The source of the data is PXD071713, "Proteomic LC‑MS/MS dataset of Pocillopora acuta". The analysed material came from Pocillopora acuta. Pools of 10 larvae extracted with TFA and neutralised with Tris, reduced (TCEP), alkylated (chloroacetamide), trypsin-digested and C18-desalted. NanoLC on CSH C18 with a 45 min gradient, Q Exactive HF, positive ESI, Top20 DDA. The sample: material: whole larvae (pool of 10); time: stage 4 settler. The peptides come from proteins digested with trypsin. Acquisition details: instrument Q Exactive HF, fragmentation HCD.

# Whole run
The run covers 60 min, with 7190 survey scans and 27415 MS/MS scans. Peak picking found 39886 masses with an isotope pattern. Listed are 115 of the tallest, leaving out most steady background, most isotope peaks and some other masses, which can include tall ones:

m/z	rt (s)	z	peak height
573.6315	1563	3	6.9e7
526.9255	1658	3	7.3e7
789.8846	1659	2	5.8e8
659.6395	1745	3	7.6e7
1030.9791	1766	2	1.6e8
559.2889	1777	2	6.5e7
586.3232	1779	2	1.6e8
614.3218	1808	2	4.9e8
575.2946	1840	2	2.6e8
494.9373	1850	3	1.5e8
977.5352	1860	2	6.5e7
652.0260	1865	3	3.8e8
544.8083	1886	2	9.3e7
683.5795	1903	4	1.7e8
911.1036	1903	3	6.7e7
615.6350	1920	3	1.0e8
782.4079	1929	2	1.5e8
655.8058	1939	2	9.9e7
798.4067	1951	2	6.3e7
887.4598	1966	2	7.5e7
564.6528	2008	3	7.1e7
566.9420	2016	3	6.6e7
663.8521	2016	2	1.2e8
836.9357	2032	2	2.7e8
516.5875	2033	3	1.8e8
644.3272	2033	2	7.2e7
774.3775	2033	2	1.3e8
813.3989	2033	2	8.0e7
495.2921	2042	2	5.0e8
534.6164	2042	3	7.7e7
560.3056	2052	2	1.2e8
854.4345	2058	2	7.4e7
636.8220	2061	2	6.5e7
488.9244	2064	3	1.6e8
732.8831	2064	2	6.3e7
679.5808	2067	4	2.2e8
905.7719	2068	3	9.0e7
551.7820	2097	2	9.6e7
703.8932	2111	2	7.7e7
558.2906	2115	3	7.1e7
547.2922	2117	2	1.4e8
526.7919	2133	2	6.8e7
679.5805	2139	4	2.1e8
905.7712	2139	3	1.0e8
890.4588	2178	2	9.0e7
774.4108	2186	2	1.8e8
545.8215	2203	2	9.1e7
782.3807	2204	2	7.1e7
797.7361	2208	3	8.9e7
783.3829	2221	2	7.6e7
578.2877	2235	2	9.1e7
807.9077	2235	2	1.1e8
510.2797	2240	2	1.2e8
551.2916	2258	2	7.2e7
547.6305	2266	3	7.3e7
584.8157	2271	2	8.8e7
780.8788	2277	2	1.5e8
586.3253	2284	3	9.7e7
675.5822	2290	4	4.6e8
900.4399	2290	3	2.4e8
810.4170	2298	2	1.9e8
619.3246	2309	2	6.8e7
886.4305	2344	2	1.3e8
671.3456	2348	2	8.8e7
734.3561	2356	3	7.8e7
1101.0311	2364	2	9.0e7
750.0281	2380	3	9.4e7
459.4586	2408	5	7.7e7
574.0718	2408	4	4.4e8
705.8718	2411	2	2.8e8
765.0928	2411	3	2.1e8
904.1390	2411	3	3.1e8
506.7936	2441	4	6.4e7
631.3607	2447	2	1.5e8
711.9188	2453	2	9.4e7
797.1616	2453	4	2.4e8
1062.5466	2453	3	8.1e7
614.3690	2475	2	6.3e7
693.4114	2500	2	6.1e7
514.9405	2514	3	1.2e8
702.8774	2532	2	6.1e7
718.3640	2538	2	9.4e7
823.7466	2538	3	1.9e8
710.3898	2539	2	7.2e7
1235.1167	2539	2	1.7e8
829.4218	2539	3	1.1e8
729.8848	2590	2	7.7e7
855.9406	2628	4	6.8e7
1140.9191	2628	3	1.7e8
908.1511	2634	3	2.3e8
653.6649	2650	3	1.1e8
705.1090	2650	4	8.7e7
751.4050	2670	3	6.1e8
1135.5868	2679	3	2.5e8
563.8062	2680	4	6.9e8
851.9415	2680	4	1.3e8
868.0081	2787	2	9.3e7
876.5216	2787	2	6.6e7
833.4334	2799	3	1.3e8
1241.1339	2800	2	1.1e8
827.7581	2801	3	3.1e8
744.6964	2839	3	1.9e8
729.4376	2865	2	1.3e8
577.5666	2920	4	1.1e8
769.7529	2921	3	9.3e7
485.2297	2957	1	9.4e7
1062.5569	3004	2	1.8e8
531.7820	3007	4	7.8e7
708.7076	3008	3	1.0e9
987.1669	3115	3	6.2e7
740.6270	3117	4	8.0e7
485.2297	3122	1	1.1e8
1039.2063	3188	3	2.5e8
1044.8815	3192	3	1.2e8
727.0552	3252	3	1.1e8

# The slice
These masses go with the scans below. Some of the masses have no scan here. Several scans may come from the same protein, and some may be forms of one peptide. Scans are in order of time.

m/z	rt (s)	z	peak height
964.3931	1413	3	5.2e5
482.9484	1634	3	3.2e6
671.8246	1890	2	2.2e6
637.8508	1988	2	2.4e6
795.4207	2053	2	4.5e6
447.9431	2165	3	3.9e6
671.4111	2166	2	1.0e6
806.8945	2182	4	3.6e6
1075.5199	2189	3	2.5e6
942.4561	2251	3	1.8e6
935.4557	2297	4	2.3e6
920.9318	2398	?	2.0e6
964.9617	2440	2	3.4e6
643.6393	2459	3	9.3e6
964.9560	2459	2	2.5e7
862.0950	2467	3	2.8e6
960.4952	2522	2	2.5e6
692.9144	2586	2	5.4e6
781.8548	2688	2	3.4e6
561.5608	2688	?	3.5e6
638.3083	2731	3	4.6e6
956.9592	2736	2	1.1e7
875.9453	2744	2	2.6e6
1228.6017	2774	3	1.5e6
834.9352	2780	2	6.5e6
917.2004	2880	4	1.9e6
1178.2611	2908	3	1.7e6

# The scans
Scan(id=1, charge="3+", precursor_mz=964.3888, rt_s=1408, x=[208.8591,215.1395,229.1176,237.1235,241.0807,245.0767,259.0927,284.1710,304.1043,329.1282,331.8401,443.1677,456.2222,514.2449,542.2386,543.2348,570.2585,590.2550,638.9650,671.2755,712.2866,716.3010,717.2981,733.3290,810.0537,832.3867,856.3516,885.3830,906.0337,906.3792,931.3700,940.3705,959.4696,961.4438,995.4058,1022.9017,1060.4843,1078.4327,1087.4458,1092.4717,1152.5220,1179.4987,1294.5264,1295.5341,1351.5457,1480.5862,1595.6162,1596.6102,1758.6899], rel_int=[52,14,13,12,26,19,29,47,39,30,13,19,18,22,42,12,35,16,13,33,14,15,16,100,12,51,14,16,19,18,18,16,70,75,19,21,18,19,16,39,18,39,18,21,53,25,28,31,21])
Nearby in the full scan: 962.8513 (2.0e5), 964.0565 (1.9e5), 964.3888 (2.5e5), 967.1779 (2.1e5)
Likeliest peptide: SSPAC[Carbamidomethyl]NVEGQTYDEGDSMEVYNGDHK as its M+2 isotope
Estimated confidence: 90%
Also possible: SSPAC[Carbamidomethyl]N[Deamidated]VEGQTYDEGDSMEVYNGDHK as its M+1 isotope (prob. 10%)
The 1 Da shift has two readings: isotope or deamidation.
From: VWFC domain-containing protein (PMEA_00012836, A0AAU9WV96, Pocillopora meandrina)
Matched peaks for the leading candidate: 733.3290 -> y6, 961.4438 -> y8, 1351.5457 -> y12, 832.3867 -> y7, 284.1710 -> y2, 542.2386 -> int(PAC[Carbamidomethyl]NV), 1092.4717 -> y9, 1179.4987 -> y10, 570.2585 -> y5, 671.2755 -> int(PAC[Carbamidomethyl]NVE), 1596.6102 -> b15 M+1, 329.1282 -> int(PAC[Carbamidomethyl]), 1595.6162 -> b15, 1480.5862 -> y13, 1295.5341 -> b12 M+1, 1758.6899 -> y15, 1022.9017 -> y18++, 245.0767 -> int(DE), 443.1677 -> int(PAC[Carbamidomethyl]N), 1078.4327 -> y19-H2O++, 456.2222 -> y4, 1294.5264 -> b12, 1087.4458 -> y19++, 590.2550 -> y10++, 717.2981 -> b7 M+1, 716.3010 -> b7, 229.1176 -> int(VE)

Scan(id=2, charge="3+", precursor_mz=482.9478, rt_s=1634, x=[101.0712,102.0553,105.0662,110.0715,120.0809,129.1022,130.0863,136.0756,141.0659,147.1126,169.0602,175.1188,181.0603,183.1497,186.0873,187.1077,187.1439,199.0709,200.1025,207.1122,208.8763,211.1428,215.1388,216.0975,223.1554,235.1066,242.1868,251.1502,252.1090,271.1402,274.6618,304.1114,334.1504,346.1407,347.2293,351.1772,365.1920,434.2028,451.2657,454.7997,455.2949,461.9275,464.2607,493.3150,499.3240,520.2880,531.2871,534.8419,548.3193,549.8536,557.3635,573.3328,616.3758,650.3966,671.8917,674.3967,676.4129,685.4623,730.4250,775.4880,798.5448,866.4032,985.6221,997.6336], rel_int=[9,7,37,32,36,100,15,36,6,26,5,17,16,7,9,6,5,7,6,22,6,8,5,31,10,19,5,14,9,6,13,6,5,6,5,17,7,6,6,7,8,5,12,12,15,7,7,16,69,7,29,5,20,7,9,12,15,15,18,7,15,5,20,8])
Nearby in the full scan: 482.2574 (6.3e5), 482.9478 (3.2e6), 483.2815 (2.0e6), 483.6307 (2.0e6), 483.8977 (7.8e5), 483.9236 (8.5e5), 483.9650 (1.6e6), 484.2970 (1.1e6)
Likeliest peptide: SQYAAQIKPLSLK
Estimated confidence: 99%
From: Cytoplasmic aconitate hydratase (pdam_00003912, A0A3M6U617, Pocillopora damicornis)
Matched peaks: 129.1022 -> y1-H2O, 136.0756 -> imm(Y), 216.0975 -> b2, 557.3635 -> y5, 147.1126 -> y1, 616.3758 -> y11++, 534.8419 -> y10++, 685.4623 -> y6, 499.3240 -> y9++, 130.0863 -> y1-NH3, 798.5448 -> y7, 101.0712 -> imm(Q), 671.8917 -> y12-NH3++, 455.2949 -> y8-NH3++, 997.6336 -> y9, 199.0709 -> b2-NH3, 454.7997 -> y8-H2O++, 434.2028 -> int(QYAA), 271.1402 -> int(AAQ), 347.2293 -> y3, 242.1868 -> y2-H2O
Looks chimeric with: VNHLPLVKPYLR, charge 3, m/z 483.63; its peaks: 175.1188 -> y1, 351.1772 -> b3, 451.2657 -> y3, 464.2607 -> b4, 548.3193 -> y4, 674.3967 -> b6, 676.4129 -> y5, 985.6221 -> y8

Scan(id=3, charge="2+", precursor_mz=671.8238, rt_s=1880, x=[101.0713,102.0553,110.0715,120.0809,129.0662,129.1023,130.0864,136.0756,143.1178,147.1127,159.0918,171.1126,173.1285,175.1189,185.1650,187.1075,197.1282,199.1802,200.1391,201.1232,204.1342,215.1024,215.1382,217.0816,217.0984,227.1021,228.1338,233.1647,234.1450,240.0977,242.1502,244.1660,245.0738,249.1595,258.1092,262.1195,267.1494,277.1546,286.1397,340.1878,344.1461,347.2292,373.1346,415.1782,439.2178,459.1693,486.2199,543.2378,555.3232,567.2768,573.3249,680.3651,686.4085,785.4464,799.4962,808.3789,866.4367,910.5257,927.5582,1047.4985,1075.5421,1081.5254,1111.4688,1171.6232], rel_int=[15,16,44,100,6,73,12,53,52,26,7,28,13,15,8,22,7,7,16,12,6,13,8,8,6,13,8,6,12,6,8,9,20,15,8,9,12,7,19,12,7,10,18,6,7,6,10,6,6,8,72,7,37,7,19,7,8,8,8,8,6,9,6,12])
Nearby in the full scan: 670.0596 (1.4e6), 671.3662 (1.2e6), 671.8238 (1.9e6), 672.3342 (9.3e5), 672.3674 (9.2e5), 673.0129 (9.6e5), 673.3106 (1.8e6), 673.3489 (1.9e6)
Likeliest peptide: FNSGAWLQYEK
Estimated confidence: 99%
From: DNA/RNA non-specific endonuclease domain-containing protein (pdam_00009796, A0A3M6UZT5, Pocillopora damicornis)
Matched peaks: 120.0809 -> imm(F), 129.1023 -> y1-H2O, 136.0756 -> imm(Y), 147.1127 -> y1, 102.0553 -> imm(E), 101.0713 -> imm(Q), 130.0864 -> y1-NH3, 1081.5254 -> y9, 262.1195 -> b2, 866.4367 -> y6, 567.2768 -> y4, 439.2178 -> y3, 159.0918 -> imm(W), 680.3651 -> y5
Looks chimeric with: AVDEQILPEISK, charge 2, m/z 671.37; its peaks: 171.1126 -> b2, 234.1450 -> y2, 286.1397 -> b3, 347.2292 -> y3, 543.2378 -> b5, 573.3249 -> y5, 686.4085 -> y6, 799.4962 -> y7, 1171.6232 -> y10

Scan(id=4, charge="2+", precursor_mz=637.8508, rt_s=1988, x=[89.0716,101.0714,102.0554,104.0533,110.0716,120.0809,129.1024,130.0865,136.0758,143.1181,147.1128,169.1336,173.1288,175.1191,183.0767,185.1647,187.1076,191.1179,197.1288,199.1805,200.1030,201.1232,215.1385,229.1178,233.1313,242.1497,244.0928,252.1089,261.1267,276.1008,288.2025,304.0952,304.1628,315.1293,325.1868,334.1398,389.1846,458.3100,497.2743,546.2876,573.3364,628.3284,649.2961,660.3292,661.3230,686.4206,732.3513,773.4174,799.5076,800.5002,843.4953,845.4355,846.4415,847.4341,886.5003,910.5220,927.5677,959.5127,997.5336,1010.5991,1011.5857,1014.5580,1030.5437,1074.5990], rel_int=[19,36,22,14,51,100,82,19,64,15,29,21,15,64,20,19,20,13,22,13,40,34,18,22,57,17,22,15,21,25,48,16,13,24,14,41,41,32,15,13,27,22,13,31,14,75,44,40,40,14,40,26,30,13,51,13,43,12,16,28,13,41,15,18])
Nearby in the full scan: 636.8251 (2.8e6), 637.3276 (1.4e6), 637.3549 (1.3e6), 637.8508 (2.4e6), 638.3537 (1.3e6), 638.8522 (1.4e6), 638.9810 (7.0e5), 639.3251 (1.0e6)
Likeliest peptide: AQM[Oxidation]QILDAIVR as its M+1 isotope
Estimated confidence: 99%
From: K Homology domain-containing protein (pdam_00012677, A0A3M6U120, Pocillopora damicornis)
Matched peaks: 686.4206 -> y6, 175.1191 -> y1, 927.5677 -> y8, 389.1846 -> int(M[Oxidation]QI), 200.1030 -> b2, 799.5076 -> y7, 101.0714 -> imm(Q), 458.3100 -> y4, 1010.5991 -> y9-CH4SO, 573.3364 -> y5, 183.0767 -> b2-NH3, 1074.5990 -> y9, 104.0533 -> imm(M)

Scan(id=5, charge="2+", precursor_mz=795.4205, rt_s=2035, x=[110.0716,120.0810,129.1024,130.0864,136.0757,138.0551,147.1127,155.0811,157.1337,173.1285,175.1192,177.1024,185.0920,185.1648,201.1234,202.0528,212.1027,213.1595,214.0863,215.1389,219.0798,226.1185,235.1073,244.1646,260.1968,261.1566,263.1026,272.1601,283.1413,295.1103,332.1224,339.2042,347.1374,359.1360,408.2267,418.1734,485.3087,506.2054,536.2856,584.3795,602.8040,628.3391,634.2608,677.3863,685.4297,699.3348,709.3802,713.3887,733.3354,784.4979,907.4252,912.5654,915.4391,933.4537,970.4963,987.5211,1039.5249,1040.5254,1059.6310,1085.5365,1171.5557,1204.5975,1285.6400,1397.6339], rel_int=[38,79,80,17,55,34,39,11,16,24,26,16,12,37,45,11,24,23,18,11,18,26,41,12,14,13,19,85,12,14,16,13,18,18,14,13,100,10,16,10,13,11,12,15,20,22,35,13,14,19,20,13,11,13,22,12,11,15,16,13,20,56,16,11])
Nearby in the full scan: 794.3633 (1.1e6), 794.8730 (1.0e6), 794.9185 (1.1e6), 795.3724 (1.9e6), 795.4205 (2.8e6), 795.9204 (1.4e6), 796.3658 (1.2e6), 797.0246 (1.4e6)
Likeliest peptide: TAPNM[Oxidation]FQVTVPQLK
Estimated confidence: 99%
From: DNA/RNA non-specific endonuclease domain-containing protein (pdam_00009796, A0A3M6UZT5, Pocillopora damicornis)
Matched peaks: 485.3087 -> y4, 129.1024 -> y1-H2O, 120.0810 -> imm(F), 147.1127 -> y1, 709.3802 -> y12++, 685.4297 -> y6, 784.4979 -> y7, 130.0864 -> y1-NH3, 1059.6310 -> y9, 677.3863 -> y12-CH4SO++, 733.3354 -> int(PNM[Oxidation]FQV), 260.1968 -> y2, 912.5654 -> y8, 339.2042 -> int(PQL), 283.1413 -> int(APN), 155.0811 -> b2-H2O, 506.2054 -> int(PNM[Oxidation]F), 584.3795 -> y5
Looks chimeric with: AM[Oxidation]QAMGDFAIQFNK, charge 2, m/z 794.37; its peaks: 219.0798 -> b2, 261.1566 -> y2, 347.1374 -> b3, 408.2267 -> y3, 536.2856 -> y4, 1039.5249 -> y9

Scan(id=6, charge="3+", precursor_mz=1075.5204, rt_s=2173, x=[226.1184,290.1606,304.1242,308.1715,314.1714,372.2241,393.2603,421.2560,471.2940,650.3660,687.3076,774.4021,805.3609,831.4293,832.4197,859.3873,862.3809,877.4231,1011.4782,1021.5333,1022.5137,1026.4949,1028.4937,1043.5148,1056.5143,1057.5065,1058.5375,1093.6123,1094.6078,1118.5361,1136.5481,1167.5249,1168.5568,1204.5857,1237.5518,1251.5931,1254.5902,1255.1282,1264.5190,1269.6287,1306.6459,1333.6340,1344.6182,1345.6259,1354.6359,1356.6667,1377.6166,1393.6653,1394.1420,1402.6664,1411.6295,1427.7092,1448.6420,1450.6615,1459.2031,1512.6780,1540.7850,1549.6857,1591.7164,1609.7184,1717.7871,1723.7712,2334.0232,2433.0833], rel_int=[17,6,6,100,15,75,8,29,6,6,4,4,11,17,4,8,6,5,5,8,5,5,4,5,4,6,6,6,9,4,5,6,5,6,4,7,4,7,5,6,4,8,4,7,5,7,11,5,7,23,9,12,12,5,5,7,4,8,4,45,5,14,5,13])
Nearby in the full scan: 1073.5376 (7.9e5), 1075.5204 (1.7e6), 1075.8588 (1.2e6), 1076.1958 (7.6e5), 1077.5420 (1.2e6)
Likeliest peptide: GHLLPAETYSFTDDHLASTFTYTNAVPQK
Estimated confidence: 90%
From: DNA/RNA non-specific endonuclease domain-containing protein (pdam_00009796, A0A3M6UZT5, Pocillopora damicornis)
Matched peaks: 308.1715 -> b3, 372.2241 -> y3, 421.2560 -> b4, 1402.6664 -> y25++, 226.1184 -> int(PQ), 1427.7092 -> y13, 1377.6166 -> b25++, 393.2603 -> a4, 1021.5333 -> y9, 1356.6667 -> y12, 1345.6259 -> y24-NH3++, 1394.1420 -> y25-NH3++, 290.1606 -> b3-H2O, 1269.6287 -> y11, 471.2940 -> y4, 1459.2031 -> y26++, 1393.6653 -> y25-H2O++, 1450.6615 -> y26-NH3++, 1056.5143 -> y28+++, 1540.7850 -> y14

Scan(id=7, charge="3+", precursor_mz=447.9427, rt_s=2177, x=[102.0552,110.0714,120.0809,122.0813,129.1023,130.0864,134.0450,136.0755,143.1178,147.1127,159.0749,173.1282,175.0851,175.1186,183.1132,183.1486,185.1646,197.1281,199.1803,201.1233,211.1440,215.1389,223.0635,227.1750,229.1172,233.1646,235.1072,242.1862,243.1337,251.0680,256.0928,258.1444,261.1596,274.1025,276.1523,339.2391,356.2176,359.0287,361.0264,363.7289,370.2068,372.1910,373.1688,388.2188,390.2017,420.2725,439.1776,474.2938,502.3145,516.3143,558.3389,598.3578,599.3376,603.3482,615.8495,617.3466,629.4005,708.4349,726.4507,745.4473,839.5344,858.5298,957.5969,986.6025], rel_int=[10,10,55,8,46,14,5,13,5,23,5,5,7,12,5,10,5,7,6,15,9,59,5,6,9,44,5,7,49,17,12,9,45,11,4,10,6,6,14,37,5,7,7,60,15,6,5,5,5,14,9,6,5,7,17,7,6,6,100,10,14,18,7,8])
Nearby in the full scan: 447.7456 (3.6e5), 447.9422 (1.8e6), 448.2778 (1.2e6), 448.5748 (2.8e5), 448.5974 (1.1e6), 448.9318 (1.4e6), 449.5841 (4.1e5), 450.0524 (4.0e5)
Likeliest peptide: IEIFIPLKPGSK
Estimated confidence: 99%
From: K Homology domain-containing protein (pdam_00012677, A0A3M6U120, Pocillopora damicornis)
Matched peaks: 726.4507 -> y7, 388.2188 -> y4, 215.1389 -> a2, 120.0809 -> imm(F), 243.1337 -> b2, 129.1023 -> y1-H2O, 261.1596 -> int(IF), 233.1646 -> int(IF-CO), 363.7289 -> y7++, 147.1127 -> y1, 390.2017 -> int(EIF), 130.0864 -> y1-NH3, 839.5344 -> y8, 516.3143 -> y5, 339.2391 -> int(PLK), 183.1486 -> int(IP-CO), 102.0552 -> imm(E), 211.1440 -> int(IP), 986.6025 -> y9, 242.1862 -> int(LK), 372.1910 -> int(EIF-H2O), 629.4005 -> y6, 356.2176 -> b3, 420.2725 -> y8++, 708.4349 -> y7-H2O, 598.3578 -> b11++, 370.2068 -> y4-H2O

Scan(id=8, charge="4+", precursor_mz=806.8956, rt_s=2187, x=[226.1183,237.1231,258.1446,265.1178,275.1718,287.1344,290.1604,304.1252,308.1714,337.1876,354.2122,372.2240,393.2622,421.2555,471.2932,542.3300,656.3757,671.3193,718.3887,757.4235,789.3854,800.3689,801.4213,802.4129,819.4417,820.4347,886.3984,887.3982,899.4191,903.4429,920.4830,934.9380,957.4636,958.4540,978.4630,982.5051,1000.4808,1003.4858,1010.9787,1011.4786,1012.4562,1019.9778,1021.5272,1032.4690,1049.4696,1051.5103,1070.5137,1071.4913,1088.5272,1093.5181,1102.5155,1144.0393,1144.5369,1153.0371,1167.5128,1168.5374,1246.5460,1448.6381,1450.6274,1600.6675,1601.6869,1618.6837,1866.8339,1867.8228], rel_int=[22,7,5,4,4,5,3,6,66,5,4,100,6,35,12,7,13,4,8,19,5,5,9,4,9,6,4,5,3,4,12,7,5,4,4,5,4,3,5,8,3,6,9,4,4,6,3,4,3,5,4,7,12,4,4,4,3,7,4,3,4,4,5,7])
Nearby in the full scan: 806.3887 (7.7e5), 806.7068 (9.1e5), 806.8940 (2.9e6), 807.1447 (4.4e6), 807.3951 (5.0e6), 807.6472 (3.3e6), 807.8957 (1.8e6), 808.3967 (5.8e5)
Same neutral mass as scan 6, in a different charge state and at about the same time. The peaks in common include scan 6's b3, b4, y3, y4 and y9.
Likeliest peptide: GHLLPAETYSFTDDHLASTFTYTNAVPQK
Estimated confidence: 99%
From: DNA/RNA non-specific endonuclease domain-containing protein (pdam_00009796, A0A3M6UZT5, Pocillopora damicornis)
Matched peaks: 372.2240 -> y3, 308.1714 -> b3, 421.2555 -> b4, 226.1183 -> int(PQ), 757.4235 -> y7, 656.3757 -> y6, 1144.5369 -> b21-H2O++ M+1, 920.4830 -> y8, 471.2932 -> y4, 1021.5272 -> y9, 819.4417 -> b8, 801.4213 -> b8-H2O, 718.3887 -> b7, 1144.0393 -> b21-H2O++, 542.3300 -> y5, 934.9380 -> b17++, 237.1231 -> int(TY-CO), 393.2622 -> a4, 1019.9778 -> b19-H2O++, 1051.5103 -> b10-H2O, 258.1446 -> y2-NH3, 287.1344 -> int(TNA), 982.5051 -> b9, 1093.5181 -> b20-H2O++, 265.1178 -> int(TY), 978.4630 -> b18++, 903.4429 -> y8-NH3, 354.2122 -> y3-H2O, 1153.0371 -> b21++, 1102.5155 -> b20++, 275.1718 -> y2, 899.4191 -> b16++, 290.1604 -> b3-H2O

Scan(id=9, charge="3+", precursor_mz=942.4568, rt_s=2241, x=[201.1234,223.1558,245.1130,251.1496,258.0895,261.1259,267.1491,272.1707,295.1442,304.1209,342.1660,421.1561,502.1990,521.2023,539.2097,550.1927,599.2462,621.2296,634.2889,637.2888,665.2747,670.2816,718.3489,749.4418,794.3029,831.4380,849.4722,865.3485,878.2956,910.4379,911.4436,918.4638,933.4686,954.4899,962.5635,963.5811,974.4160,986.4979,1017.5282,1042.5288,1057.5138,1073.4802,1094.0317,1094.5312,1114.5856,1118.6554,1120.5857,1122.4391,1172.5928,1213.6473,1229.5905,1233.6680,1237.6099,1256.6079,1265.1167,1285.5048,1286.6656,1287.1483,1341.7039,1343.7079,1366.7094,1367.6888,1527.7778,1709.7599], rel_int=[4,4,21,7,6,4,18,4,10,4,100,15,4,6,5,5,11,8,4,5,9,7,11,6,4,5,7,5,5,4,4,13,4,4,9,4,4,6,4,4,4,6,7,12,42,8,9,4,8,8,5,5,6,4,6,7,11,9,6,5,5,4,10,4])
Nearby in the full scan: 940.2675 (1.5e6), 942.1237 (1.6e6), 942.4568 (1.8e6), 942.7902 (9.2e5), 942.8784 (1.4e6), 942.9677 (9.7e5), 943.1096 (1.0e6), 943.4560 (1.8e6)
Likeliest peptide: FFADGVSQGSYHWQVPVSISSSANPR as its M+2 isotope
Estimated confidence: 99%
From: Aminopeptidase (pdam_00007280, A0A3M6UN47, Pocillopora damicornis)
Matched peaks: 1114.5856 -> y11, 267.1491 -> a2, 918.4638 -> y9, 1094.5312 -> y20++ M+1, 718.3489 -> y7, 295.1442 -> b2, 1527.7778 -> y14, 1213.6473 -> y12, 1094.0317 -> y20++, 986.4979 -> y18++, 1265.1167 -> y24++, 1341.7039 -> y13, 1229.5905 -> y23++, 637.2888 -> b6, 831.4380 -> y8, 1017.5282 -> y10, 272.1707 -> y2, 1709.7599 -> b15, 1256.6079 -> y24-NH3++

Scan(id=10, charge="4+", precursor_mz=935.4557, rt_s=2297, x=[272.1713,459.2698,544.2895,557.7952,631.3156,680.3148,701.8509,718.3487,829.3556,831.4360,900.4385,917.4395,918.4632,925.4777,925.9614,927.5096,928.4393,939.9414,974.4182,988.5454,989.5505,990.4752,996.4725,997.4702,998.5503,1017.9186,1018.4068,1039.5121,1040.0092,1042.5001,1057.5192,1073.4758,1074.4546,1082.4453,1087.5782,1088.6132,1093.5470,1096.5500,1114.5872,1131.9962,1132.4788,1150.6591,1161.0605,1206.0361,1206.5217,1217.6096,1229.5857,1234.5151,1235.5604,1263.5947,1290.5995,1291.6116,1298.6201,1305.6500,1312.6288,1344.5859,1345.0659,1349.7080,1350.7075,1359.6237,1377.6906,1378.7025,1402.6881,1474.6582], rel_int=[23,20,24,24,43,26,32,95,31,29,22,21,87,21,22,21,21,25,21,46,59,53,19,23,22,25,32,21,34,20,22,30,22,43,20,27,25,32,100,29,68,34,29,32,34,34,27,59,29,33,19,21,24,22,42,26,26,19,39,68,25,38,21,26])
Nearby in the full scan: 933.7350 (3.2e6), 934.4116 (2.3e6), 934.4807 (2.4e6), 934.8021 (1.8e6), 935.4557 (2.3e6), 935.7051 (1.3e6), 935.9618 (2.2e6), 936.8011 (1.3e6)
Likeliest peptide: EVTITQDKFFADGVSQGSYHWQVPVSISSSANPR as its M+1 isotope
Estimated confidence: 45%
Also possible: EVTITQ[Deamidated]DKFFADGVSQGSYHWQVPVSISSSANPR (prob. 10%)
The 1 Da shift has two readings: isotope or deamidation.
From: Aminopeptidase (pdam_00007280, A0A3M6UN47, Pocillopora damicornis), if the peptide is right
Matched peaks for the leading candidate: 1114.5872 -> y11, 718.3487 -> y7, 918.4632 -> y9, 631.3156 -> y6, 1312.6288 -> b23++, 831.4360 -> y8, 1229.5857 -> y23++, 557.7952 -> y11++, 544.2895 -> b5, 272.1713 -> y2

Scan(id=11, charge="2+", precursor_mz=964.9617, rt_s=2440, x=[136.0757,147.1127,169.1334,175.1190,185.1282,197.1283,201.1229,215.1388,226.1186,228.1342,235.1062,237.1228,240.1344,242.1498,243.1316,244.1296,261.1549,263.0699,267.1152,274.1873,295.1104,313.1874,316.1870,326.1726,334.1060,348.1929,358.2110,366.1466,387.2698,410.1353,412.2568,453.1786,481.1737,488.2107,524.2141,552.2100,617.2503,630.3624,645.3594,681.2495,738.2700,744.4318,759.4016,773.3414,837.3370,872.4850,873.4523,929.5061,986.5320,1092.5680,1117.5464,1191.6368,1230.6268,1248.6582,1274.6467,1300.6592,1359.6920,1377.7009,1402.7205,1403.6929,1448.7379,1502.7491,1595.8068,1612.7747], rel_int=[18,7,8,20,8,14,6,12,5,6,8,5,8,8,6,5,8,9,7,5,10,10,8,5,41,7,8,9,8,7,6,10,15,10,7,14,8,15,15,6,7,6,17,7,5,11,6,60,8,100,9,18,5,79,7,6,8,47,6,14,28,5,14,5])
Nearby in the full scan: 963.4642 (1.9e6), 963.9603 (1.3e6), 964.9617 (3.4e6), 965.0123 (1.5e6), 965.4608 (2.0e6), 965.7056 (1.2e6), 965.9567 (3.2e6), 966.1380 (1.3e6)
Likeliest peptide: ADM[Oxidation]FAEGVYGLENEIVR
Estimated confidence: 75%
Matched peaks: 1092.5680 -> y9, 1248.6582 -> y11, 929.5061 -> y8, 1377.7009 -> y12, 334.1060 -> b3, 1448.7379 -> y13, 175.1190 -> y1, 136.0757 -> imm(Y), 1191.6368 -> y10, 759.4016 -> y6, 630.3624 -> y5, 481.1737 -> b4, 552.2100 -> b5, 1595.8068 -> y14, 215.1388 -> int(LE-CO), 872.4850 -> y7, 488.2107 -> b5-CH4SO, 453.1786 -> a4, 295.1104 -> int(M[Oxidation]F), 366.1466 -> int(M[Oxidation]FA), 263.0699 -> int(DM[Oxidation]), 1359.6920 -> y12-H2O, 387.2698 -> y3, 410.1353 -> int(DM[Oxidation]F), 738.2700 -> b7, 267.1152 -> int(M[Oxidation]F-CO), 524.2141 -> a5, 773.3414 -> b8-CH4SO, 243.1316 -> int(LE), 681.2495 -> b6, 837.3370 -> b8, 274.1873 -> y2

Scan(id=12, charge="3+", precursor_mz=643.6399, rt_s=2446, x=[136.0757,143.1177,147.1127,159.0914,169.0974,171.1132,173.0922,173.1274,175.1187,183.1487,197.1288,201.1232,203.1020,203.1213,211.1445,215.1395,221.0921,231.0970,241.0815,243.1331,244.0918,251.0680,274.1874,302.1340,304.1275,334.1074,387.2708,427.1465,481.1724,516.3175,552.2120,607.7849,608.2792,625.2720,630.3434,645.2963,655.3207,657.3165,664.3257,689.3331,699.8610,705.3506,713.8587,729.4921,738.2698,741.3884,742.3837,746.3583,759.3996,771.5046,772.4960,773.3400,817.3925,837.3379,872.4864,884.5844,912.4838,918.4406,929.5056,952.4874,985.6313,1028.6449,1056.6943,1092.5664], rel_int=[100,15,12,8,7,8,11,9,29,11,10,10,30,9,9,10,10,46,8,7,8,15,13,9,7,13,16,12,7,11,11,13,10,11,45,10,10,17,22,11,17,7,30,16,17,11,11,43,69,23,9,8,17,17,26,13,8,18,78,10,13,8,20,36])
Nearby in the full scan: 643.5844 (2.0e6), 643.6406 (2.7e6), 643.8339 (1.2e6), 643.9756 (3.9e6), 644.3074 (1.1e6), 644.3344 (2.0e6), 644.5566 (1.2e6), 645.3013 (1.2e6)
Likeliest peptide: ADM[Oxidation]FAEGVYGLENEIVR
Estimated confidence: 75%
Matched peaks: 136.0757 -> imm(Y), 929.5056 -> y8, 759.3996 -> y6, 1092.5664 -> y9, 175.1187 -> y1, 872.4864 -> y7, 837.3379 -> b8, 738.2698 -> b7, 387.2708 -> y3, 143.1177 -> int(GL-CO), 274.1874 -> y2, 334.1074 -> b3, 516.3175 -> y4, 552.2120 -> b5, 741.3884 -> y6-H2O, 215.1395 -> int(LE-CO), 221.0921 -> int(YG), 171.1132 -> int(GL), 244.0918 -> int(EN), 912.4838 -> y8-NH3, 481.1724 -> b4, 243.1331 -> int(LE)

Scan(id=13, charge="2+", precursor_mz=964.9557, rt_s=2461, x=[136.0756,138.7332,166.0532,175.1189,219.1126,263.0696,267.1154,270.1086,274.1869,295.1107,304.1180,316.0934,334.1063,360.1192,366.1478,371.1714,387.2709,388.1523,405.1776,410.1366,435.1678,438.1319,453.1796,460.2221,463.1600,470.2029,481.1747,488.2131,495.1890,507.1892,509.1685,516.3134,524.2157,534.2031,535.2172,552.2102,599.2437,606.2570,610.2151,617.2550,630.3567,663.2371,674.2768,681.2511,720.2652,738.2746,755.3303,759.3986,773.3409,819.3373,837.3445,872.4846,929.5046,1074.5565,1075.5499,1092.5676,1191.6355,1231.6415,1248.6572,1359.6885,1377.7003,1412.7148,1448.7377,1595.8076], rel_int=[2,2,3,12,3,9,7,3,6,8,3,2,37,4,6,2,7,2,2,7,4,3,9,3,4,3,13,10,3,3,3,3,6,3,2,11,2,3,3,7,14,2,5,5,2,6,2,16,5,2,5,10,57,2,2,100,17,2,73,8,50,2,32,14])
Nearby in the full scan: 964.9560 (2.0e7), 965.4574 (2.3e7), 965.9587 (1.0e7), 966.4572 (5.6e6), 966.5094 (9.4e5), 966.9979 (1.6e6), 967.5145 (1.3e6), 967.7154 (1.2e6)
Likeliest peptide: ADM[Oxidation]FAEGVYGLENEIVR
Estimated confidence: 75%
Matched peaks: 1092.5676 -> y9, 1248.6572 -> y11, 929.5046 -> y8, 1377.7003 -> y12, 334.1063 -> b3, 1448.7377 -> y13, 1191.6355 -> y10, 759.3986 -> y6, 630.3567 -> y5, 1595.8076 -> y14, 481.1747 -> b4, 175.1189 -> y1, 552.2102 -> b5, 872.4846 -> y7, 488.2131 -> b5-CH4SO, 453.1796 -> a4, 263.0696 -> int(DM[Oxidation]), 1359.6885 -> y12-H2O, 295.1107 -> int(M[Oxidation]F), 387.2709 -> y3, 617.2550 -> b6-CH4SO, 410.1366 -> int(DM[Oxidation]F), 267.1154 -> int(M[Oxidation]F-CO), 366.1478 -> int(M[Oxidation]FA), 738.2746 -> b7, 524.2157 -> a5, 274.1869 -> y2, 837.3445 -> b8, 681.2511 -> b6, 773.3409 -> b8-CH4SO, 674.2768 -> b7-CH4SO, 463.1600 -> b4-H2O, 270.1086 -> b3-CH4SO, 534.2031 -> b5-H2O, 495.1890 -> int(M[Oxidation]FAE), 219.1126 -> int(FA), 516.3134 -> y4, 1231.6415 -> y11-NH3, 1075.5499 -> y9-NH3, 819.3373 -> b8-H2O, 316.0934 -> b3-H2O, 663.2371 -> b6-H2O, 720.2652 -> b7-H2O, 136.0756 -> imm(Y), 405.1776 -> int(FAEG), 1074.5565 -> y9-H2O

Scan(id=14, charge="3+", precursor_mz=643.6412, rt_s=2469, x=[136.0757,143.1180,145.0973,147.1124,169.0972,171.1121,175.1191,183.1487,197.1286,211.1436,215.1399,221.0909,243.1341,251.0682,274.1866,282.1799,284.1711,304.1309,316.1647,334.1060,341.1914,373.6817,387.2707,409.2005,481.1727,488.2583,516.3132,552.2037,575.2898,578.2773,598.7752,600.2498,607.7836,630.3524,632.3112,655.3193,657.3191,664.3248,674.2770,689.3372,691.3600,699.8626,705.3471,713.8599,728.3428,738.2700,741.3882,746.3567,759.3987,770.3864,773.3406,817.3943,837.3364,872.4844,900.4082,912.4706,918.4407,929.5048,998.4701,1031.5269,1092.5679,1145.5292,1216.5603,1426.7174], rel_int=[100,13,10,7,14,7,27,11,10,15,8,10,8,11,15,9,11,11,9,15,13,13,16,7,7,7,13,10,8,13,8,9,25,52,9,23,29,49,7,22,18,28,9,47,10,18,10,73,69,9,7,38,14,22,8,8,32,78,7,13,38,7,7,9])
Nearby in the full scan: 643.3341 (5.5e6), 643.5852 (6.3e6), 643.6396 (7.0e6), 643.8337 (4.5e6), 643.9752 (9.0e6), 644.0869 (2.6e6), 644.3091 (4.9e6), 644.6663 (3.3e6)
Likeliest peptide: ADM[Oxidation]FAEGVYGLENEIVR
Estimated confidence: 75%
Matched peaks: 136.0757 -> imm(Y), 929.5048 -> y8, 759.3987 -> y6, 630.3524 -> y5, 1092.5679 -> y9, 175.1191 -> y1, 872.4844 -> y7, 738.2700 -> b7, 387.2707 -> y3, 274.1866 -> y2, 334.1060 -> b3, 837.3364 -> b8, 516.3132 -> y4, 143.1180 -> int(GL-CO), 741.3882 -> y6-H2O, 221.0909 -> int(YG), 552.2037 -> b5, 215.1399 -> int(LE-CO), 243.1341 -> int(LE), 912.4706 -> y8-NH3, 674.2770 -> b7-CH4SO, 171.1121 -> int(GL), 773.3406 -> b8-CH4SO, 481.1727 -> b4

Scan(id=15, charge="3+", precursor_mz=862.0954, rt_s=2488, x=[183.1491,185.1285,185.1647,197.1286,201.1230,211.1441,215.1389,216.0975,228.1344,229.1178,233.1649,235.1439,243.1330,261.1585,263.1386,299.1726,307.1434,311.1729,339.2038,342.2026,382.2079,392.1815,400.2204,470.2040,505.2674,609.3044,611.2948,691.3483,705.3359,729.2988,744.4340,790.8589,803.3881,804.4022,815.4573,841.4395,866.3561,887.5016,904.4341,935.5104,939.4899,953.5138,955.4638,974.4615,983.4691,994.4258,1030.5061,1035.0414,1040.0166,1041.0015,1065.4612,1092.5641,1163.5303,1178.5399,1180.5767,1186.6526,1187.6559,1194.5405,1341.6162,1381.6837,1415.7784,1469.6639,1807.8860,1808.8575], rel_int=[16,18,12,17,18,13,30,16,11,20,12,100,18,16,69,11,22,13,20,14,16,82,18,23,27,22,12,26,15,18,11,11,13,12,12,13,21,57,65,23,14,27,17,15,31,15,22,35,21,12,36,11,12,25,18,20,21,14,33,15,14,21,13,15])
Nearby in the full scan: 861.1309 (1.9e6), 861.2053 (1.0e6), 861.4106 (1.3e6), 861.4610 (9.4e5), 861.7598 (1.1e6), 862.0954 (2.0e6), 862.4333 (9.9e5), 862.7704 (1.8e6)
Likeliest peptide: YVEIIGTPLQQYLAQHC[Carbamidomethyl]VYC[Carbamidomethyl]K as its M+1 isotope
Estimated confidence: 99%
From: K Homology domain-containing protein (pdam_00012677, A0A3M6U120, Pocillopora damicornis)
Matched peaks: 235.1439 -> a2, 392.1815 -> b3, 263.1386 -> b2, 904.4341 -> y14++, 1065.4612 -> y8, 1341.6162 -> y10, 983.4691 -> y16++, 215.1389 -> int(EI-CO), 505.2674 -> b4, 1178.5399 -> y9, 470.2040 -> y3, 307.1434 -> y2, 1469.6639 -> y11, 866.3561 -> y6, 1040.0166 -> y17++, 339.2038 -> int(PLQ), 229.1178 -> int(VE), 201.1230 -> int(VE-CO), 185.1285 -> int(LA), 243.1330 -> int(EI), 729.2988 -> y5, 183.1491 -> int(PL-CO), 974.4615 -> y16-H2O++, 994.4258 -> y7, 342.2026 -> int(VEI), 1807.8860 -> y14, 211.1441 -> int(PL), 790.8589 -> y12-NH3++

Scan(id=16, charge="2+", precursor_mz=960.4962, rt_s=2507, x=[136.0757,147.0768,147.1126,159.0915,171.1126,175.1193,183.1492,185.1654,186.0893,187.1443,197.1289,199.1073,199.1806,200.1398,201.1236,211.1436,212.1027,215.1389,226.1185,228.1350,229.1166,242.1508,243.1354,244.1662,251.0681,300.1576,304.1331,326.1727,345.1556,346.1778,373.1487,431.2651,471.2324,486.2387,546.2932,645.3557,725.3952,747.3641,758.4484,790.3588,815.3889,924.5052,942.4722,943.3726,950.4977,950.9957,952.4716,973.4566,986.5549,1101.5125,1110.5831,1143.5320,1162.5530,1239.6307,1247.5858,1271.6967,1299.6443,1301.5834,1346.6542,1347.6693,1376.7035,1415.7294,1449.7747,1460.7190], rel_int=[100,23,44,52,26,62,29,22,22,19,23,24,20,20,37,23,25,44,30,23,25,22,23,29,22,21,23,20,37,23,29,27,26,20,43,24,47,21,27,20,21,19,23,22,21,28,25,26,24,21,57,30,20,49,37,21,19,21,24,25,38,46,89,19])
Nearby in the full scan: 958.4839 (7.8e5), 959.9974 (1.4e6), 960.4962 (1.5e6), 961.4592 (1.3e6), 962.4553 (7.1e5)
Likeliest peptide: LGWNPIEGESHLDALLR
Estimated confidence: 90%
From: Aminopeptidase (pdam_00007280, A0A3M6UN47, Pocillopora damicornis)
Matched peaks: 1449.7747 -> y13, 175.1193 -> y1, 1110.5831 -> y10, 159.0915 -> imm(W), 1239.6307 -> y11, 725.3952 -> y13++, 471.2324 -> b4, 171.1126 -> b2, 300.1576 -> int(IEG)

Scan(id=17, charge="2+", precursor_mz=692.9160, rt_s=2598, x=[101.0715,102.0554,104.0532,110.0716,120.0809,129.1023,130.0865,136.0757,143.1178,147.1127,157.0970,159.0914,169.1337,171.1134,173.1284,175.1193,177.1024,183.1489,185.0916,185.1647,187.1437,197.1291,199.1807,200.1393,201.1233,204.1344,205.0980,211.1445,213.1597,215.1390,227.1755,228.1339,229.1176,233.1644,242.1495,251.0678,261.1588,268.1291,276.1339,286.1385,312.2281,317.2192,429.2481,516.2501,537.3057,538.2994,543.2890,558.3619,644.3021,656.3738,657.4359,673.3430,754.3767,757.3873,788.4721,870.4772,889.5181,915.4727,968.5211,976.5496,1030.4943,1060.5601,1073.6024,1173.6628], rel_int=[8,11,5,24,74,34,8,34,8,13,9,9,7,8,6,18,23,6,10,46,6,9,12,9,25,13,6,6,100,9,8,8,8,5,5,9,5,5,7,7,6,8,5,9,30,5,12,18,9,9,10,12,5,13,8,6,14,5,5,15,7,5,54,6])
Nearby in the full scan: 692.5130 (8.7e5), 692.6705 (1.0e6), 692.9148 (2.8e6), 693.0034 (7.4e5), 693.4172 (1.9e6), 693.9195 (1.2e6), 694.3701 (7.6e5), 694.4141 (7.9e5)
Likeliest peptide: VLVPSTMVGAIIGK
Estimated confidence: 99%
From: K Homology domain-containing protein (pdam_00012677, A0A3M6U120, Pocillopora damicornis)
Matched peaks: 213.1597 -> b2, 1073.6024 -> y11, 185.1647 -> a2, 129.1023 -> y1-H2O, 537.3057 -> y11++, 558.3619 -> y6, 976.5496 -> y10, 889.5181 -> y9, 147.1127 -> y1, 204.1344 -> y2, 657.4359 -> y7, 516.2501 -> int(PSTMV), 130.0865 -> y1-NH3, 228.1339 -> int(VGA), 788.4721 -> y8, 317.2192 -> y3, 286.1385 -> int(PST), 312.2281 -> b3, 104.0532 -> imm(M), 242.1495 -> int(GAI), 268.1291 -> int(PST-H2O)

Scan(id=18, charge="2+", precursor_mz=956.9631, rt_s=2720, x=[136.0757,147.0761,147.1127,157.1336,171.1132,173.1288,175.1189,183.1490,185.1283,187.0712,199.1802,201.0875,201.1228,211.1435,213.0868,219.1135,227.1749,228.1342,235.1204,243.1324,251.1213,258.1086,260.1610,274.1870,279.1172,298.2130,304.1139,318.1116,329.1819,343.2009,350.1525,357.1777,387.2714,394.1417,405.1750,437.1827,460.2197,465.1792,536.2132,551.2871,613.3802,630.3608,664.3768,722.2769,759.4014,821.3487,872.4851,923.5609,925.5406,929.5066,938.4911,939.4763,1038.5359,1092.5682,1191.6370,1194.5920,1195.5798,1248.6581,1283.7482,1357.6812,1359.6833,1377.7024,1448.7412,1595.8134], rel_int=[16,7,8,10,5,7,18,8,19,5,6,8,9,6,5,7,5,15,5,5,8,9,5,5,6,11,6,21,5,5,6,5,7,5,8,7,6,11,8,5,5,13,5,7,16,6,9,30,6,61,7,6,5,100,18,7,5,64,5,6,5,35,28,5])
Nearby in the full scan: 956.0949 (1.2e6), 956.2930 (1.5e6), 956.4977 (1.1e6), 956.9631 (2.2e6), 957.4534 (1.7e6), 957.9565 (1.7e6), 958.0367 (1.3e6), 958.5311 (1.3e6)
Likeliest peptide: ADMFAEGVYGLENEIVR
Estimated confidence: 75%
Matched peaks: 1092.5682 -> y9, 1248.6581 -> y11, 929.5066 -> y8, 1377.7024 -> y12, 1448.7412 -> y13, 318.1116 -> b3, 175.1189 -> y1, 1191.6370 -> y10, 759.4014 -> y6, 136.0757 -> imm(Y), 630.3608 -> y5, 465.1792 -> b4, 872.4851 -> y7, 258.1086 -> int(AEG), 405.1750 -> int(FAEG), 536.2132 -> b5, 251.1213 -> int(MF-CO), 201.0875 -> int(AE), 219.1135 -> int(FA), 387.2714 -> y3, 437.1827 -> a4, 722.2769 -> b7, 279.1172 -> int(MF), 350.1525 -> int(MFA), 821.3487 -> b8, 1359.6833 -> y12-H2O, 187.0712 -> b2, 394.1417 -> int(DMF), 243.1324 -> int(LE), 274.1870 -> y2, 171.1132 -> int(GL), 1595.8134 -> y14, 357.1777 -> int(LEN)

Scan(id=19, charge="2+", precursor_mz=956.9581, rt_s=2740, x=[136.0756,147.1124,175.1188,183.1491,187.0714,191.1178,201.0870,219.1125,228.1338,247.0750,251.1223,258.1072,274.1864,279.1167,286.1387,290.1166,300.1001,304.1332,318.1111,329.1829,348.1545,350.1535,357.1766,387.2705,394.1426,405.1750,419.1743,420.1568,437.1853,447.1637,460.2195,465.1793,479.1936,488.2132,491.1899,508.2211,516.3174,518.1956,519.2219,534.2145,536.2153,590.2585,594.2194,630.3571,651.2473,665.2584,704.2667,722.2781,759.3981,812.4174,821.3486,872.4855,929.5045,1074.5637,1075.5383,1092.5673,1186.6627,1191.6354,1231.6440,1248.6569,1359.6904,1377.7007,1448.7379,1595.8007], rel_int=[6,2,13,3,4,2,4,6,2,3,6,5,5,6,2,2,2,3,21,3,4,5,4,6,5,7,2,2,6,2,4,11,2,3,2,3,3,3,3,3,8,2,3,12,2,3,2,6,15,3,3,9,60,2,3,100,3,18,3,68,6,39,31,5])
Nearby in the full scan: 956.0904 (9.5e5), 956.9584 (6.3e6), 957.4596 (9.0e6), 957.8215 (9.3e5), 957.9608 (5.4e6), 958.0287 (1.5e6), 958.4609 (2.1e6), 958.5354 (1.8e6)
Likeliest peptide: ADMFAEGVYGLENEIVR
Estimated confidence: 75%
Matched peaks: 1092.5673 -> y9, 1248.6569 -> y11, 929.5045 -> y8, 1377.7007 -> y12, 1448.7379 -> y13, 318.1111 -> b3, 1191.6354 -> y10, 759.3981 -> y6, 175.1188 -> y1, 630.3571 -> y5, 465.1793 -> b4, 872.4855 -> y7, 536.2153 -> b5, 405.1750 -> int(FAEG), 437.1853 -> a4, 722.2781 -> b7, 251.1223 -> int(MF-CO), 387.2705 -> y3, 1359.6904 -> y12-H2O, 136.0756 -> imm(Y), 219.1125 -> int(FA), 279.1167 -> int(MF), 258.1072 -> int(AEG), 350.1535 -> int(MFA), 274.1864 -> y2, 394.1426 -> int(DMF), 1595.8007 -> y14, 201.0870 -> int(AE), 348.1545 -> int(FAE), 187.0714 -> b2, 357.1766 -> int(LEN), 821.3486 -> b8, 665.2584 -> b6, 508.2211 -> a5, 1075.5383 -> y9-NH3, 516.3174 -> y4, 247.0750 -> int(DM), 479.1936 -> int(MFAE), 191.1178 -> int(FA-CO), 1074.5637 -> y9-H2O, 286.1387 -> int(EGV), 704.2667 -> b7-H2O, 300.1001 -> b3-H2O, 290.1166 -> a3

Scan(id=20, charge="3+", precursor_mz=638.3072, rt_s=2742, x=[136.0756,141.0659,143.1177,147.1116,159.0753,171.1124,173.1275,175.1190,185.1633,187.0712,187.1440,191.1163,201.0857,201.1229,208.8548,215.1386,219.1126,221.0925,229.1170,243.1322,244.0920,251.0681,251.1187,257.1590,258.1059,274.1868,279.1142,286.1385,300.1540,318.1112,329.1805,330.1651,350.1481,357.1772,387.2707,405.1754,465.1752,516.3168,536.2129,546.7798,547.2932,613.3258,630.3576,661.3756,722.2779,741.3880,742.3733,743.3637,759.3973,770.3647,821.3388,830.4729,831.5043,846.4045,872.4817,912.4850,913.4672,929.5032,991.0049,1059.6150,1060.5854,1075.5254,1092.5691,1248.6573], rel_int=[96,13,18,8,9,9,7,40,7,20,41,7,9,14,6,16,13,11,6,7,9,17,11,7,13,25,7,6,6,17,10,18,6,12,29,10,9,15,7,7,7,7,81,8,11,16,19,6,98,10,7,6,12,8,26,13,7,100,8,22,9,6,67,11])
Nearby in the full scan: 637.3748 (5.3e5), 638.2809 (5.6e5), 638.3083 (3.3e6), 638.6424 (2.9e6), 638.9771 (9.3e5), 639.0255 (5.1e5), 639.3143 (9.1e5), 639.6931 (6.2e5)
Likeliest peptide: ADMFAEGVYGLENEIVR
Estimated confidence: 75%
Matched peaks: 929.5032 -> y8, 759.3973 -> y6, 136.0756 -> imm(Y), 630.3576 -> y5, 1092.5691 -> y9, 175.1190 -> y1, 387.2707 -> y3, 872.4817 -> y7, 274.1868 -> y2, 187.0712 -> b2, 742.3733 -> y6-NH3, 143.1177 -> int(GL-CO), 318.1112 -> b3, 741.3880 -> y6-H2O, 215.1386 -> int(LE-CO), 516.3168 -> y4, 258.1059 -> int(AEG), 219.1126 -> int(FA), 912.4850 -> y8-NH3, 357.1772 -> int(LEN), 722.2779 -> b7, 221.0925 -> int(YG), 1248.6573 -> y11, 251.1187 -> int(MF-CO), 405.1754 -> int(FAEG), 171.1124 -> int(GL), 244.0920 -> int(EN), 159.0753 -> a2, 201.0857 -> int(AE), 465.1752 -> b4, 243.1322 -> int(LE), 536.2129 -> b5, 821.3388 -> b8, 257.1590 -> y2-NH3, 279.1142 -> int(MF), 613.3258 -> y5-NH3, 191.1163 -> int(FA-CO), 546.7798 -> y9++, 300.1540 -> int(GLE), 1075.5254 -> y9-NH3, 286.1385 -> int(EGV)

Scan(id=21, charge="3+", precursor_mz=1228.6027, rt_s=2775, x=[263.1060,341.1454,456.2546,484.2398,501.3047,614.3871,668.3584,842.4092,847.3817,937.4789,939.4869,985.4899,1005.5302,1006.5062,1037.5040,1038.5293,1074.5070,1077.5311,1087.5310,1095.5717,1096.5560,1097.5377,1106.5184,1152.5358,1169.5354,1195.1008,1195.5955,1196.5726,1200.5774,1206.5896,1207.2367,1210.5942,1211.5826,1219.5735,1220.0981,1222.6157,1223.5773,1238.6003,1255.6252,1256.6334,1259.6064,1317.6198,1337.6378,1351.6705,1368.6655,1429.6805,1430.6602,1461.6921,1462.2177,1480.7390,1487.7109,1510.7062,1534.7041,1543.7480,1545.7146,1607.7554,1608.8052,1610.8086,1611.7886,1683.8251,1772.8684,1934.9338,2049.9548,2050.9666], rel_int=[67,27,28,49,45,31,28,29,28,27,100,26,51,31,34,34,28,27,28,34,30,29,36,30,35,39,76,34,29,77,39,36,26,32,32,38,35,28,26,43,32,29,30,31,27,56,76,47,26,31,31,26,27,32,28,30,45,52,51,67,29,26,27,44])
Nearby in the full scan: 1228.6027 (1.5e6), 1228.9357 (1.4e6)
Likeliest peptide: AM[Oxidation]ELDALANSHPIEVPVGHPGEIDEIFDAISYSK as its M+3 isotope
Estimated confidence: 60%
From: Aminopeptidase (pdam_00007280, A0A3M6UN47, Pocillopora damicornis), if the peptide is right
Matched peaks: 1683.8251 -> y15, 1610.8086 -> y30++, 484.2398 -> y4, 1256.6334 -> y23++, 1169.5354 -> b11, 1037.5040 -> y19++, 1607.7554 -> b15, 842.4092 -> y15++, 668.3584 -> y6, 1368.6655 -> y25++

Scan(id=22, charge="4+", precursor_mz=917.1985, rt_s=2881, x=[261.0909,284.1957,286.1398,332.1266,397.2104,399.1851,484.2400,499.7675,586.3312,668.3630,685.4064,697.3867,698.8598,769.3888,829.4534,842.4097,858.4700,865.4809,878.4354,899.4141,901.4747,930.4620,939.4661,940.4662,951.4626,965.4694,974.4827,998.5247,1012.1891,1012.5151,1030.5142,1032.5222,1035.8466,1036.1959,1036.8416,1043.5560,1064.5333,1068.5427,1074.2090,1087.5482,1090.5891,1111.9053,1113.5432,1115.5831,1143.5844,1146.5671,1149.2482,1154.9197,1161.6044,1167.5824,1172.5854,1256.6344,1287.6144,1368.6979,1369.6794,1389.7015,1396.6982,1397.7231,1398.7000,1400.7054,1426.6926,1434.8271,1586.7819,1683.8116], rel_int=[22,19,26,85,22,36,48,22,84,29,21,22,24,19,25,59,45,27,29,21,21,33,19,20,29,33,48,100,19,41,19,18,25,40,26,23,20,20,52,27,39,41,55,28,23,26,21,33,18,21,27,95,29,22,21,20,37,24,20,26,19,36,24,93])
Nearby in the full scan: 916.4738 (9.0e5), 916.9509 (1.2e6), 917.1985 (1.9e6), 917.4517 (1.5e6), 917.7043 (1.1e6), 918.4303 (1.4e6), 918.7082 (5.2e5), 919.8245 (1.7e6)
Likeliest peptide: AMELDALANSHPIEVPVGHPGEIDEIFDAISYSK as its M+1 isotope
Estimated confidence: 65%
Also possible: AMELDALAN[Deamidated]SHPIEVPVGHPGEIDEIFDAISYSK (prob. 20%)
The 1 Da shift has two readings: isotope or deamidation.
From: Aminopeptidase (pdam_00007280, A0A3M6UN47, Pocillopora damicornis)
Matched peaks for the leading candidate: 1256.6344 -> y23++, 1683.8116 -> y15, 332.1266 -> b3, 842.4097 -> y15++, 1074.2090 -> y30+++, 484.2400 -> y4, 974.4827 -> y27+++, 1111.9053 -> y31+++, 1012.5151 -> y28+++ M+1, 930.4620 -> y8, 1154.9197 -> y32+++, 1287.6144 -> y11, 668.3630 -> y6, 1172.5854 -> y10, 1400.7054 -> y12, 1035.8466 -> y29+++, 1586.7819 -> y14, 1043.5560 -> y9, 1368.6979 -> y25++, 397.2104 -> y3, 261.0909 -> int(ME), 1068.5427 -> b21++, 939.4661 -> y17++, 1012.1891 -> y28+++

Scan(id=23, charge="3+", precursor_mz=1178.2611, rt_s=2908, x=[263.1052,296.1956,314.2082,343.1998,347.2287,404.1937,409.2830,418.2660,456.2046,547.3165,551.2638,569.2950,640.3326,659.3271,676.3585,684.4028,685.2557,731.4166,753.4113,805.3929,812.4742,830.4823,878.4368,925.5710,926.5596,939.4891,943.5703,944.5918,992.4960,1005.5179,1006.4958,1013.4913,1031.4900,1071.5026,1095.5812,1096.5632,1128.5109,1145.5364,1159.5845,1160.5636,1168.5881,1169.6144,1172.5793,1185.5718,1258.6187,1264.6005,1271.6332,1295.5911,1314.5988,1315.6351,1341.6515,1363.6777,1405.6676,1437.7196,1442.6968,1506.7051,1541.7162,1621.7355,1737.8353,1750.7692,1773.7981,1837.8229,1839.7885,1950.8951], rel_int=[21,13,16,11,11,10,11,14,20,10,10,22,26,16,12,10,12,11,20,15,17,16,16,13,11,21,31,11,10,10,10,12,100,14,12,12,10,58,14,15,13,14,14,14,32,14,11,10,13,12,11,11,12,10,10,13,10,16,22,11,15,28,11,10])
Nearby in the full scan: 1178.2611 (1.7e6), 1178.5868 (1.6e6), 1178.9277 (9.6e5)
Likeliest peptide: VITIQFQLPTEQLAISEDTM[Oxidation]LNPEEEEALSK
Estimated confidence: 99%
From: K Homology domain-containing protein (pdam_00012677, A0A3M6U120, Pocillopora damicornis)
Matched peaks: 1031.4900 -> y9, 1145.5364 -> y10, 1258.6187 -> y11, 943.5703 -> b8, 1837.8229 -> y16, 640.3326 -> int(PTEQLA), 569.2950 -> int(PTEQL), 812.4742 -> b7-H2O, 314.2082 -> b3, 1621.7355 -> y14, 830.4823 -> b7, 659.3271 -> y6-NH3, 1773.7981 -> y16-CH4SO, 805.3929 -> y7, 1172.5793 -> p-NH3+++, 418.2660 -> y4, 1506.7051 -> y13, 296.1956 -> b3-H2O, 1405.6676 -> y12, 676.3585 -> y6, 1013.4913 -> y9-H2O, 1750.7692 -> y15, 347.2287 -> y3, 343.1998 -> int(TIQ), 1341.6515 -> y12-CH4SO, 409.2830 -> b4-H2O, 547.3165 -> y5, 1950.8951 -> y17, 1128.5109 -> y10-NH3, 1295.5911 -> y23++, 404.1937 -> int(QFQ), 684.4028 -> b6-H2O

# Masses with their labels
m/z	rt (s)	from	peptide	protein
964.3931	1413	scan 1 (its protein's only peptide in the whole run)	SSPAC[Carbamidomethyl]NVEGQTYDEGDSMEVYNGDHK as its M+2 isotope	VWFC domain-containing protein (A0AAU9WV96) (rests on one peptide)
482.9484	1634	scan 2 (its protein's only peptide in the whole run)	SQYAAQIKPLSLK	Cytoplasmic aconitate hydratase (A0A3M6U617) (rests on one peptide)
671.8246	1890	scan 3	FNSGAWLQYEK	DNA/RNA non-specific endonuclease domain-containing protein (A0A3M6UZT5)
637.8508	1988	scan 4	AQM[Oxidation]QILDAIVR as its M+1 isotope	K Homology domain-containing protein (A0A3M6U120)
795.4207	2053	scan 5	TAPNM[Oxidation]FQVTVPQLK	DNA/RNA non-specific endonuclease domain-containing protein (A0A3M6UZT5)
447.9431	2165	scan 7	IEIFIPLKPGSK	K Homology domain-containing protein (A0A3M6U120)
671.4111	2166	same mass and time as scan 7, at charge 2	IEIFIPLKPGSK	K Homology domain-containing protein (A0A3M6U120)
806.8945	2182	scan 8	GHLLPAETYSFTDDHLASTFTYTNAVPQK	DNA/RNA non-specific endonuclease domain-containing protein (A0A3M6UZT5)
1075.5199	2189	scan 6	GHLLPAETYSFTDDHLASTFTYTNAVPQK	DNA/RNA non-specific endonuclease domain-containing protein (A0A3M6UZT5)
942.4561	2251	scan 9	FFADGVSQGSYHWQVPVSISSSANPR as its M+2 isotope	Aminopeptidase (A0A3M6UN47)
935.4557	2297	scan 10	EVTITQDKFFADGVSQGSYHWQVPVSISSSANPR as its M+1 isotope (only a guess)	Aminopeptidase (A0A3M6UN47), if the peptide is right
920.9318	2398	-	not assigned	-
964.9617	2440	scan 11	ADM[Oxidation]FAEGVYGLENEIVR (uncertain)	-
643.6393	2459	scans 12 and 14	ADM[Oxidation]FAEGVYGLENEIVR (uncertain)	-
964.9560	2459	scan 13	ADM[Oxidation]FAEGVYGLENEIVR (uncertain)	-
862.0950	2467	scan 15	YVEIIGTPLQQYLAQHC[Carbamidomethyl]VYC[Carbamidomethyl]K as its M+1 isotope	K Homology domain-containing protein (A0A3M6U120)
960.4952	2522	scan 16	LGWNPIEGESHLDALLR	Aminopeptidase (A0A3M6UN47)
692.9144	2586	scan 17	VLVPSTMVGAIIGK	K Homology domain-containing protein (A0A3M6U120)
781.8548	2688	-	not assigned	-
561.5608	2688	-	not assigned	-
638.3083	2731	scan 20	ADMFAEGVYGLENEIVR (uncertain)	-
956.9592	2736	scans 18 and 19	ADMFAEGVYGLENEIVR (uncertain)	-
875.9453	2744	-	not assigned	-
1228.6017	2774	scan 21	AM[Oxidation]ELDALANSHPIEVPVGHPGEIDEIFDAISYSK as its M+3 isotope (uncertain)	Aminopeptidase (A0A3M6UN47), if the peptide is right
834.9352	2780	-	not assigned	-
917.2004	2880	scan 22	AMELDALANSHPIEVPVGHPGEIDEIFDAISYSK as its M+1 isotope (uncertain)	Aminopeptidase (A0A3M6UN47)
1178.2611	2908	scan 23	VITIQFQLPTEQLAISEDTM[Oxidation]LNPEEEEALSK	K Homology domain-containing protein (A0A3M6U120)

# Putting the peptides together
- Scans 3, 5, 6 and 8: 3 peptides of DNA/RNA non-specific endonuclease domain-containing protein (pdam_00009796, A0A3M6UZT5, Pocillopora damicornis). These scans cover residues 167-195, 198-208 and 292-305 of its 345 residues.
- Scans 4, 7, 15, 17 and 23: 5 peptides of K Homology domain-containing protein (pdam_00012677, A0A3M6U120, Pocillopora damicornis). These scans cover residues 74-87, 201-231, 360-380, 401-412 and 468-478 of its 492 residues.
- Scans 9, 16 and 22: 3 peptides of Aminopeptidase (pdam_00007280, A0A3M6UN47, Pocillopora damicornis). These scans cover residues 361-394, 480-505 and 642-658 of its 865 residues. Scans 10 and 21 may belong here too.